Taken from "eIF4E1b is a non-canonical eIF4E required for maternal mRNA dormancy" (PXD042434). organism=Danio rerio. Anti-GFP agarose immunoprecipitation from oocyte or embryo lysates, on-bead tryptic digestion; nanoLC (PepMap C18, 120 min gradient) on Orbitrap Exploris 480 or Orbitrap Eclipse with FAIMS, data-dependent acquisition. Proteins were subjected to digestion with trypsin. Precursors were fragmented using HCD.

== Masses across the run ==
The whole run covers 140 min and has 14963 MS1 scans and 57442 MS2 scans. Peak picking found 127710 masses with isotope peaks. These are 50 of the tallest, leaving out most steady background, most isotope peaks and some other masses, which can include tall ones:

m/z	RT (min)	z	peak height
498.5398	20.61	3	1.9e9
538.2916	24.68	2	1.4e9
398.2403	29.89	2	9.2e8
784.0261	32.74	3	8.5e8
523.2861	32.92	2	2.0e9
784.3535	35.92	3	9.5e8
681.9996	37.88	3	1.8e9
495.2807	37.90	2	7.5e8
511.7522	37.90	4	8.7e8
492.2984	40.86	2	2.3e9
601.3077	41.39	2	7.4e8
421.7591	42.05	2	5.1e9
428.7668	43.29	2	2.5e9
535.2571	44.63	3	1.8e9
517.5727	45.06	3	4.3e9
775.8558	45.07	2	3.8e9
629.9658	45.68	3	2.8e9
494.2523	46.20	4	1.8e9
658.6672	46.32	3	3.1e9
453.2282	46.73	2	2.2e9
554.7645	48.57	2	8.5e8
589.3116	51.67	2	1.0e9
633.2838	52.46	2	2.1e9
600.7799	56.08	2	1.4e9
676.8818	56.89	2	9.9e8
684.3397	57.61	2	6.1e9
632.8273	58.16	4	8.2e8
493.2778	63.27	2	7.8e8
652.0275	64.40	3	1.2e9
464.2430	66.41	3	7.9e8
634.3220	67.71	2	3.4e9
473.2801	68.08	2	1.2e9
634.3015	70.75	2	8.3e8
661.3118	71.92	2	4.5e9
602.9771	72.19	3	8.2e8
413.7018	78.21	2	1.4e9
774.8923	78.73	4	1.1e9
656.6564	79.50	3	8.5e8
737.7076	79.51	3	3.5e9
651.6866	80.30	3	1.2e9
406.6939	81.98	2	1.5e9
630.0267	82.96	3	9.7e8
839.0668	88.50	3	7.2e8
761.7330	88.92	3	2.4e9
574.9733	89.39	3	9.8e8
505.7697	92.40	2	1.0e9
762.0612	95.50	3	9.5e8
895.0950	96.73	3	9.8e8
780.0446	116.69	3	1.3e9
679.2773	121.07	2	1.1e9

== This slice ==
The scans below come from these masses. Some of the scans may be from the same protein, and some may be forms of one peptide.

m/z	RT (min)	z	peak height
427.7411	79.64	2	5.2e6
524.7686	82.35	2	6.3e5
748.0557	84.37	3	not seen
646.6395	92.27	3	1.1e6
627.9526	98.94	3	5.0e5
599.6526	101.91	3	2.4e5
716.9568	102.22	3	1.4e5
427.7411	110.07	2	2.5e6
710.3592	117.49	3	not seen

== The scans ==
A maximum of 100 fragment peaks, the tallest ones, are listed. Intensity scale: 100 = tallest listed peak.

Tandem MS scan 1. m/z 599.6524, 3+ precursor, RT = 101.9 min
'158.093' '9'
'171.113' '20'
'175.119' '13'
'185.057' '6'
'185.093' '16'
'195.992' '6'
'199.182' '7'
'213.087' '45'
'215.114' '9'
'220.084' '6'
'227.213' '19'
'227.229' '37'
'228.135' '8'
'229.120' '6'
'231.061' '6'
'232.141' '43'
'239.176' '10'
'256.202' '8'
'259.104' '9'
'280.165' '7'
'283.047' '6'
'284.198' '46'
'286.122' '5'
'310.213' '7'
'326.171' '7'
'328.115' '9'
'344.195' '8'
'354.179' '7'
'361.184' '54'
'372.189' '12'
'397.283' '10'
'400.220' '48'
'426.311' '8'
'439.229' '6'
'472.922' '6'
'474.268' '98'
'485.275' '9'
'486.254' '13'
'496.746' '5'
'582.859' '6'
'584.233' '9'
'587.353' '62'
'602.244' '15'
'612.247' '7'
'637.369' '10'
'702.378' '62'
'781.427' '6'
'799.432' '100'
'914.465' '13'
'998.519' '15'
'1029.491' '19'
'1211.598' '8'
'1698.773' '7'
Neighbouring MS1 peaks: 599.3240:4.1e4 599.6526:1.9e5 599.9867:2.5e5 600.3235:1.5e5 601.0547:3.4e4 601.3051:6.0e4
Annotated peaks: [(175.119, "y1 +R"), (232.141, "y2 +G"), (361.184, "y3 +E"), (474.268, "y4 +L"), (587.353, "y5 +I"), (702.378, "y6 +D"), (799.432, "y7 +P"), (400.220, "y7^2"), (914.465, "y8 +D"), (1029.491, "y9 +D"), (171.113, "b2 +IG"), (284.198, "b3 +I"), (397.283, "b4 +I"), (998.519, "b11"), (158.093, "y1-NH3"), (215.114, "y2-NH3"), (781.427, "y7-H2O"), (637.369, "b8-H2O"), (256.202, "a3"), (185.093, "int DP-CO"), (213.087, "int DP"), (228.135, "int IGG"), (229.120, "int LD"), (231.061, "int DD"), (259.104, "int GGSG"), (326.171, "int PDI"), (328.115, "int DDP")]
First choice: IGIIGGSGLDDPDILEGR
Assignment confidence: high, 99%
Alternative assignments: none in contention
Source protein: S-methyl-5'-thioadenosine phosphorylase (mtap, Q7ZV22)

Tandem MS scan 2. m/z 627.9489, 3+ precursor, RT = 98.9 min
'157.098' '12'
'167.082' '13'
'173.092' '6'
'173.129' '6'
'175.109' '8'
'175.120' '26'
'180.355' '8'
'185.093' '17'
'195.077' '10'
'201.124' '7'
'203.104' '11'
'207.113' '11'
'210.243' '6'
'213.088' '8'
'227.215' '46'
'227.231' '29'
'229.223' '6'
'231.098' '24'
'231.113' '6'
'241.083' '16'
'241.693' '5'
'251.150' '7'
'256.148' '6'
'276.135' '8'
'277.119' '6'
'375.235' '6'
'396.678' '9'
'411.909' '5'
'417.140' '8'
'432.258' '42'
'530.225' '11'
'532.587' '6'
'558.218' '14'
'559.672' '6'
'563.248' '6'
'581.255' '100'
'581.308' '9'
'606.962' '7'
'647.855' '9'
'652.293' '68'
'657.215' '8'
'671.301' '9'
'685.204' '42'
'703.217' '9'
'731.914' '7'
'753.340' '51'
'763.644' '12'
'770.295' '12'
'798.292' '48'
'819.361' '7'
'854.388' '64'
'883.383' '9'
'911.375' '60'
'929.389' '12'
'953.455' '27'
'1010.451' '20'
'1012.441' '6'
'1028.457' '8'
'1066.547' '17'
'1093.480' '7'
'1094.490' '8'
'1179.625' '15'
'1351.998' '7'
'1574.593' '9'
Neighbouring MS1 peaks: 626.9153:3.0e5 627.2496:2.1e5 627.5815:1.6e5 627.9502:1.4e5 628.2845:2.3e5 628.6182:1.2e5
Annotated peaks: [(175.120, "y1 +R"), (375.235, "y3 +SL"), (432.258, "y4 +G"), (581.255, "y5 +C[+45.9877]"), (652.293, "y6 +A"), (753.340, "y7 +T"), (854.388, "y8 +T"), (953.455, "y9 +V"), (1066.547, "y10 +L"), (1179.625, "y11 +L"), (703.217, "b6"), (929.389, "b8 +LL"), (1028.457, "b9 +V"), (563.248, "y5-H2O"), (581.308, "y11-H2O^2"), (241.083, "b2-H2O"), (685.204, "b6-H2O"), (798.292, "b7-H2O"), (911.375, "b8-H2O"), (1010.451, "b9-H2O"), (231.098, "a2"), (173.092, "int TA"), (173.129, "int VT-CO"), (175.109, "int TT-CO"), (185.093, "int TT-H2O"), (201.124, "int VT"), (203.104, "int TT"), (251.150, "int HL")]
First choice: EEGC[+45.9877]THLLVTTAC[+45.9877]GSLR
Assignment confidence: fairly high, 90%
Alternative assignments: none in contention
Source protein: S-methyl-5'-thioadenosine phosphorylase (mtap, Q7ZV22)

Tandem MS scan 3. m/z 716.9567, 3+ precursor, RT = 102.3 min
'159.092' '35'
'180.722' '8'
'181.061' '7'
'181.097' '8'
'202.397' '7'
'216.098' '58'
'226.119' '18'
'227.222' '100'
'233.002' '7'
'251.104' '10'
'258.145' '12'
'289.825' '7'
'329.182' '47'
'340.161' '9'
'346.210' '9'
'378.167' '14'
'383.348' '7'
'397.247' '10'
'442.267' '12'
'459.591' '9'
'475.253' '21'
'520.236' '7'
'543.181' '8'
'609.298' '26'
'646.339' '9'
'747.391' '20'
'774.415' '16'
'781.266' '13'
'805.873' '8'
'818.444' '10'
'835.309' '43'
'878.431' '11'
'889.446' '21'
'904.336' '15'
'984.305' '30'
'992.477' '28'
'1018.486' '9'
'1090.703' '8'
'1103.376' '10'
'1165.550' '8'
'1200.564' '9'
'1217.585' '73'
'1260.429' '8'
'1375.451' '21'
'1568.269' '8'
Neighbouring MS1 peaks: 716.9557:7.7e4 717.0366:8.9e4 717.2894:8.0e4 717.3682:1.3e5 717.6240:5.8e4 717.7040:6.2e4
Annotated peaks: [(346.210, "y3 +AQK"), (475.253, "y4 +E"), (774.415, "y6 +WL"), (889.446, "y7 +D"), (1018.486, "y8 +E"), (1165.550, "y9 +F"), (835.309, "b7"), (984.305, "b8 +C[+45.9877]"), (1260.429, "b10 +FE"), (1375.451, "b11 +D"), (781.266, "b12^2 +W"), (258.145, "y2-NH3"), (329.182, "y3-NH3"), (159.092, "imm(W)")]
First choice: C[+45.9877]REPSTDC[+45.9877]FEDWLEAQK
Assignment confidence: fairly high, 90%
Alternative assignments: none in contention
Source protein: Cox4 neighbor (emc8, Q7ZUY2)

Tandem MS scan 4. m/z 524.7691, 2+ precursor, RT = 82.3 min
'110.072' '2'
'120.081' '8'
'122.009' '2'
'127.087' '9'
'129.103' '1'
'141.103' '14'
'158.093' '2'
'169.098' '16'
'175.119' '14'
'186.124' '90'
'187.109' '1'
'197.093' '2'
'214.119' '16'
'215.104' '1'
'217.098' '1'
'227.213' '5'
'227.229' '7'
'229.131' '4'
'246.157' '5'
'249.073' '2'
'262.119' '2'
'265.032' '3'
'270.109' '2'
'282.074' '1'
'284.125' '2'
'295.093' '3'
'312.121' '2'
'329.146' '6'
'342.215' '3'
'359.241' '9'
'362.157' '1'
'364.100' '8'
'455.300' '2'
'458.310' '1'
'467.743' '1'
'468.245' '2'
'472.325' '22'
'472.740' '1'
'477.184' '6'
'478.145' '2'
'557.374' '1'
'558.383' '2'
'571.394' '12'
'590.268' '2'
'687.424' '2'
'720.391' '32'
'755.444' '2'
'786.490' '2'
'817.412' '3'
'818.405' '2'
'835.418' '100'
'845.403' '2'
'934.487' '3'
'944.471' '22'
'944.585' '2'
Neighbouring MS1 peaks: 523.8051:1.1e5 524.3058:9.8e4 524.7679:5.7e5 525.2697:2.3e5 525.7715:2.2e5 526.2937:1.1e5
Annotated peaks: [(175.119, "y1 +R"), (246.157, "y2 +A"), (359.241, "y3 +L"), (472.325, "y4 +L"), (571.394, "y5 +V"), (720.391, "y6 +C[+45.9877]"), (835.418, "y7 +D"), (934.487, "y8 +V"), (467.743, "y8^2"), (214.119, "b2 +NV"), (329.146, "b3 +D"), (478.145, "b4 +C[+45.9877]"), (158.093, "y1-NH3"), (229.131, "y2-NH3"), (342.215, "y3-NH3"), (455.300, "y4-NH3"), (817.412, "y7-H2O"), (197.093, "b2-NH3"), (312.121, "b3-NH3"), (186.124, "a2"), (187.109, "int VD-CO"), (215.104, "int VD"), (249.073, "int C[+45.9877]V"), (265.032, "int DC[+45.9877]"), (362.157, "int C[+45.9877]VL"), (364.100, "int VDC[+45.9877]"), (477.184, "int DC[+45.9877]VL")]
First choice: NVDC[+45.9877]VLLAR
Assignment confidence: fairly high, 90%
Alternative assignments: none in contention
Source protein: S-methyl-5'-thioadenosine phosphorylase (mtap, Q7ZV22)

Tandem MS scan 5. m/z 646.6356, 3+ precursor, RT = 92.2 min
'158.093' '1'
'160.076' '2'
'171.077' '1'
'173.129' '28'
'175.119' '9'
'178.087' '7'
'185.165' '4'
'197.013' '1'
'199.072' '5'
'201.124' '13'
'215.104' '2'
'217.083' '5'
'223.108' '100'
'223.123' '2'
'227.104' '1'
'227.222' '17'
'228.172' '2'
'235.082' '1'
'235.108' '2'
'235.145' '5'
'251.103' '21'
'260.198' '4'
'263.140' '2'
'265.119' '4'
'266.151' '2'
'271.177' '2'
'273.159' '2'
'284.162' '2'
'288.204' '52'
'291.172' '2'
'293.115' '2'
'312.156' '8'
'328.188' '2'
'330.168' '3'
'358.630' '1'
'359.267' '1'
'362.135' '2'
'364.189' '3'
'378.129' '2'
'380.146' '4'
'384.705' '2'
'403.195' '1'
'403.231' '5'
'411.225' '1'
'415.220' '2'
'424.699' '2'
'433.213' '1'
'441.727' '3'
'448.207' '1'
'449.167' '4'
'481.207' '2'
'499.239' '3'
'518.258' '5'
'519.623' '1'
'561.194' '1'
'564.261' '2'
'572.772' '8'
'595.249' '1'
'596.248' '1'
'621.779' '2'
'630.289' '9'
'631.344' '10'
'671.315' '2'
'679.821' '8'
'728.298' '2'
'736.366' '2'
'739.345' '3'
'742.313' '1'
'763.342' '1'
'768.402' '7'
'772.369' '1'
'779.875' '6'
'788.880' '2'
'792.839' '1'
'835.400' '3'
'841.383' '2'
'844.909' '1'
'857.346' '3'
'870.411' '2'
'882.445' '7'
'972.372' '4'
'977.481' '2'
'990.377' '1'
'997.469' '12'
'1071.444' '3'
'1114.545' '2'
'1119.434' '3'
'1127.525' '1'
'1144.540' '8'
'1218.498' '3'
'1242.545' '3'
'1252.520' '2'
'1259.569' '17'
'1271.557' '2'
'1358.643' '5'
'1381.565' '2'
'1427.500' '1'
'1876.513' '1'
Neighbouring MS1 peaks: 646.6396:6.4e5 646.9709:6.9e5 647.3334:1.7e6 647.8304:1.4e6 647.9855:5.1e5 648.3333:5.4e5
Annotated peaks: [(175.119, "y1 +R"), (288.204, "y2 +L"), (403.231, "y3 +D"), (518.258, "y4 +D"), (631.344, "y5 +L"), (768.402, "y6 +H"), (384.705, "y6^2"), (882.445, "y7 +N"), (441.727, "y7^2"), (997.469, "y8 +D"), (499.239, "y8^2"), (1144.540, "y9 +F"), (572.772, "y9^2"), (1259.569, "y10 +D"), (630.289, "y10^2"), (1358.643, "y11 +V"), (679.821, "y11^2"), (736.366, "y12^2 +L"), (779.875, "y13^2 +S"), (251.103, "b2 +SY"), (380.146, "b3 +E"), (158.093, "y1-NH3"), (271.177, "y2-NH3"), (433.213, "y7-NH3^2"), (1127.525, "y9-NH3"), (564.261, "y9-NH3^2"), (1242.545, "y10-NH3"), (621.779, "y10-NH3^2"), (671.315, "y11-NH3^2"), (835.400, "y14-H2O^2"), (362.135, "b3-H2O"), (449.167, "b4-H2O"), (223.108, "a2"), (199.072, "int ES-H2O"), (215.104, "int VD"), (217.083, "int ES"), (265.119, "int YE-CO"), (293.115, "int YE"), (312.156, "int ESL-H2O"), (328.188, "int LVD"), (330.168, "int ESL"), (378.129, "int DFD"), (415.220, "int SLVD"), (481.207, "int HLDD")]
First choice: SYESLVDFDNHLDDLR
Assignment confidence: high, 99%
Alternative assignments: none in contention
Source protein: Cox4 neighbor (emc8, Q7ZUY2)
Probably co-isolated: SLYVAEYHSESGEEVKL/3 at m/z 647.32, with b2 201.124, y2 260.198, y3 359.267, b3 364.189, y9 977.481, y10 1114.545

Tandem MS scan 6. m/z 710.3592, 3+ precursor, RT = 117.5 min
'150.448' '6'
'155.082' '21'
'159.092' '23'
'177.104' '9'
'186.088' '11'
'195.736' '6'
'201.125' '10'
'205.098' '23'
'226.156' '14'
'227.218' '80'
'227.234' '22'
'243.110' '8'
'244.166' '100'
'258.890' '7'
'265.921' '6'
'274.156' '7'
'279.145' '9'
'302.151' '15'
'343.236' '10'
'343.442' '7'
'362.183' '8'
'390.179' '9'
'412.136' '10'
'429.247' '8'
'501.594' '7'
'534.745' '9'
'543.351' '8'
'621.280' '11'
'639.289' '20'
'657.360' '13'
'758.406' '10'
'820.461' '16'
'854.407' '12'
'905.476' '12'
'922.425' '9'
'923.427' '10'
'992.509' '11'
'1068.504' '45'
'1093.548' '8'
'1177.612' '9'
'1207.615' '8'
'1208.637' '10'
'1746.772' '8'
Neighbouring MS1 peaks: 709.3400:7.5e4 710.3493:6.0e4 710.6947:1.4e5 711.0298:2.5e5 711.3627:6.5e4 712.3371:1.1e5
Annotated peaks: no ion series assigned
First choice: no reliable match
Part of the spectrum fits: HWLDSPWPGFFTLDGQPK/3 at m/z 710.02, with y2 244.166, y4 429.247, b5 639.289, y6 657.360, y7 758.406, y8 905.476, b7 922.425

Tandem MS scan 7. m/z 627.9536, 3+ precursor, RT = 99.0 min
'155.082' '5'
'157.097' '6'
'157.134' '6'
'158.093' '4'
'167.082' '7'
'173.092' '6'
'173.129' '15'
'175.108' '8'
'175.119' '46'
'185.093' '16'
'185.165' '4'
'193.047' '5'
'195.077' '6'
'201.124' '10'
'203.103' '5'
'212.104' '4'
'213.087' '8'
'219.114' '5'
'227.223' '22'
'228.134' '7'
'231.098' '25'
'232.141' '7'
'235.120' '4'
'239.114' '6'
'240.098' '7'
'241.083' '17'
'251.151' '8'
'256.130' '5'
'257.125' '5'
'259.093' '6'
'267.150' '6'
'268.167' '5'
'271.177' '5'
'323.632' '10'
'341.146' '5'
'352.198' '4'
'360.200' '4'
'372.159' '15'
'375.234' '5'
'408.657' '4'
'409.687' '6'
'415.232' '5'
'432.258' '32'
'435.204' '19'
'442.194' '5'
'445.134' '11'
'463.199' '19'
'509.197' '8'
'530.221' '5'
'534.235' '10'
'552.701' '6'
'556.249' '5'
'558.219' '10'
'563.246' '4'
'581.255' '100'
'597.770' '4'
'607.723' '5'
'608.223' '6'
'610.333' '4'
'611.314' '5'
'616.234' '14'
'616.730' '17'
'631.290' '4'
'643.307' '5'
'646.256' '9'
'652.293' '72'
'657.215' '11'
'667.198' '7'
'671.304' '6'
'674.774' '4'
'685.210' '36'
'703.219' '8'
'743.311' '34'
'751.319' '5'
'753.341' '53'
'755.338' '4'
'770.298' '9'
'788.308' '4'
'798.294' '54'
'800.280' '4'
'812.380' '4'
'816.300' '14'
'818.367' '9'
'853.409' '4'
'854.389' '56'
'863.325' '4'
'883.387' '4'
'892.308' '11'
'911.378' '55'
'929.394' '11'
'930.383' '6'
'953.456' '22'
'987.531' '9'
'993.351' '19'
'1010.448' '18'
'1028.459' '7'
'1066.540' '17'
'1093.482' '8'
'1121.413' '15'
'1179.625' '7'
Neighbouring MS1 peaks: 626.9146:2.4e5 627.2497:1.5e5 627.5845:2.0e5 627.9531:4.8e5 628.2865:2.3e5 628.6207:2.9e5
The same precursor as scan 2 and at about the same time. The peaks in common include scan 2's y4, y5, y6, y7, y8, y9, y10 and y11.
Annotated peaks: [(175.119, "y1 +R"), (375.234, "y3 +SL"), (432.258, "y4 +G"), (581.255, "y5 +C[+45.9877]"), (652.293, "y6 +A"), (753.341, "y7 +T"), (854.389, "y8 +T"), (953.456, "y9 +V"), (1066.540, "y10 +L"), (1179.625, "y11 +L"), (812.380, "y15^2"), (259.093, "b2 +EE"), (703.219, "b6"), (816.300, "b7 +L"), (408.657, "b7^2"), (929.394, "b8 +L"), (1028.459, "b9 +V"), (158.093, "y1-NH3"), (271.177, "y2-NH3"), (415.232, "y4-NH3"), (563.246, "y5-H2O"), (241.083, "b2-H2O"), (685.210, "b6-H2O"), (798.294, "b7-H2O"), (911.378, "b8-H2O"), (1010.448, "b9-H2O"), (556.249, "b10-H2O^2"), (231.098, "a2"), (788.308, "a7"), (155.082, "int TA-H2O"), (173.092, "int TA"), (173.129, "int VT-CO"), (175.108, "int TT-CO"), (185.093, "int TT-H2O"), (201.124, "int VT"), (203.103, "int TT"), (239.114, "int TH"), (251.151, "int HL"), (352.198, "int THL"), (445.134, "int GC[+45.9877]TH")]
First choice: EEGC[+45.9877]THLLVTTAC[+45.9877]GSLR
Assignment confidence: fairly high, 90%
Alternative assignments: none in contention
Source protein: S-methyl-5'-thioadenosine phosphorylase (mtap, Q7ZV22)

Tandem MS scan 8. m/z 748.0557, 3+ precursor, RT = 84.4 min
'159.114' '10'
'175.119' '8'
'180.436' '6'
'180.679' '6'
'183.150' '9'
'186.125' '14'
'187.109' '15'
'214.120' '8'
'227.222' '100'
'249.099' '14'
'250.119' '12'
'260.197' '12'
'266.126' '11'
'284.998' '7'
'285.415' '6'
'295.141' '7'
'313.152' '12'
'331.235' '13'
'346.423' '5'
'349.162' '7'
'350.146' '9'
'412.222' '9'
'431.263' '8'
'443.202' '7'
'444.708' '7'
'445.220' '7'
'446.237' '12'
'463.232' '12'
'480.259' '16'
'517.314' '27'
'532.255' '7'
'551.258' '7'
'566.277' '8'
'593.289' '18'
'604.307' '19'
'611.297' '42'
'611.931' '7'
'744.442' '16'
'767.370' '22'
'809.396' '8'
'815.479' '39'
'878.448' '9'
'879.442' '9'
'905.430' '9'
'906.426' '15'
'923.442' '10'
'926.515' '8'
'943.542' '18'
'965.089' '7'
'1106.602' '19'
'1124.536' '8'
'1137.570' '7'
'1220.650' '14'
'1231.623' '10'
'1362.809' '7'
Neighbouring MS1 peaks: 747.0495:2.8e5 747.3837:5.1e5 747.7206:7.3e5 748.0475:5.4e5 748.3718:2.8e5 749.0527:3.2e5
Annotated peaks: [(260.197, "y2 +LK"), (331.235, "y3 +A"), (517.314, "y4 +W"), (744.442, "y6 +NI"), (815.479, "y7 +A"), (943.542, "y8 +Q"), (1106.602, "y9 +Y"), (1220.650, "y10 +N"), (266.126, "b2 +QH"), (480.259, "b4 +TI"), (611.297, "b5 +M"), (809.396, "b7 +PT"), (923.442, "b8 +N"), (926.515, "y8-NH3"), (249.099, "b2-NH3"), (349.162, "b3-H2O"), (350.146, "b3-NH3"), (463.232, "b4-NH3"), (593.289, "b5-H2O"), (905.430, "b8-H2O"), (186.125, "int NV-CO"), (214.120, "int NV"), (295.141, "int PTN-H2O"), (313.152, "int PTN"), (412.222, "int PTNV")]
First choice: QHTIMPTNVNYQANIWALK
Assignment confidence: high, 99%
Alternative assignments: none in contention
Source protein: S-methyl-5'-thioadenosine phosphorylase (mtap, Q7ZV22)

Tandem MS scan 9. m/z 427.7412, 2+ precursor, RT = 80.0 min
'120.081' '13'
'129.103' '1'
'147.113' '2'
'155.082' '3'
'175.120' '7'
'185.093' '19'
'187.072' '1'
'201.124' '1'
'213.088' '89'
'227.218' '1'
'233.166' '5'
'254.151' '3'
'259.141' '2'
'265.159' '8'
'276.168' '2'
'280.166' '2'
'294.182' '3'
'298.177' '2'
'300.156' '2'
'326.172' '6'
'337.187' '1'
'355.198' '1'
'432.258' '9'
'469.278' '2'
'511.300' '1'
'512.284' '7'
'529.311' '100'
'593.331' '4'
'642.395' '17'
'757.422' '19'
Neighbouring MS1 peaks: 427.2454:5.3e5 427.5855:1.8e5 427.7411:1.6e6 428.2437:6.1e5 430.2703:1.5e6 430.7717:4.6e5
Annotated peaks: [(175.120, "y1 +R"), (432.258, "y3 +KE"), (529.311, "y4 +P"), (265.159, "y4^2"), (642.395, "y5 +L"), (757.422, "y6 +D"), (213.088, "b2 +PD"), (326.172, "b3 +L"), (511.300, "y4-H2O"), (512.284, "y4-NH3"), (185.093, "a2"), (298.177, "a3"), (337.187, "int PKE-H2O"), (355.198, "int PKE")]
First choice: PDLPKER
Assignment confidence: fairly high, 90%
Alternative assignments: none in contention

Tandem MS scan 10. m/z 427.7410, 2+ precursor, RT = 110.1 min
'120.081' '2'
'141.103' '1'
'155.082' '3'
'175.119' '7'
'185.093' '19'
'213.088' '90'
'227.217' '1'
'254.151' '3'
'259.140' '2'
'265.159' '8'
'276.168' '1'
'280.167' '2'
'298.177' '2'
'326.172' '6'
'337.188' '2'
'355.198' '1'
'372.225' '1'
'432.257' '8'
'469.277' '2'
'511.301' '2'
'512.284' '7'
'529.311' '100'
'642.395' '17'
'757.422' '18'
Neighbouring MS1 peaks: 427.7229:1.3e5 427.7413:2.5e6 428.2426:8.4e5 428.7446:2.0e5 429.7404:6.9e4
The same precursor as scan 9, but 30 min later. Recurring here: scan 9's b2, b3, y1, y3, y4, y4^2, y5 and y6.
Annotated peaks: [(175.119, "y1 +R"), (432.257, "y3 +KE"), (529.311, "y4 +P"), (265.159, "y4^2"), (642.395, "y5 +L"), (757.422, "y6 +D"), (213.088, "b2 +PD"), (326.172, "b3 +L"), (511.301, "y4-H2O"), (512.284, "y4-NH3"), (185.093, "a2"), (298.177, "a3"), (337.188, "int PKE-H2O"), (355.198, "int PKE")]
First choice: PDLPKER
Assignment confidence: fairly high, 90%
Alternative assignments: none in contention

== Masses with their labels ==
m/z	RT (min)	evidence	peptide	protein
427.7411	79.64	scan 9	PDLPKER	-
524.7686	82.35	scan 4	NVDC[+45.9877]VLLAR	mtap
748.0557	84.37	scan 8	QHTIMPTNVNYQANIWALK	mtap
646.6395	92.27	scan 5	SYESLVDFDNHLDDLR	emc8
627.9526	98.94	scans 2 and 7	EEGC[+45.9877]THLLVTTAC[+45.9877]GSLR	mtap
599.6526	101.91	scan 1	IGIIGGSGLDDPDILEGR	mtap
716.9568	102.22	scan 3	C[+45.9877]REPSTDC[+45.9877]FEDWLEAQK	emc8
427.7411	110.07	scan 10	PDLPKER	-
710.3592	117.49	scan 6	unknown	-

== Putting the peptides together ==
- Scans 1, 2, 4, 7 and 8: 4 peptides of S-methyl-5'-thioadenosine phosphorylase (mtap, Q7ZV22). These scans cover residues 9-26, 49-57 and 61-96 of its 280 residues.
- Scans 3 and 5: 2 peptides of Cox4 neighbor (emc8, Q7ZUY2). These scans cover residues 145-161 and 171-186 of its 202 residues.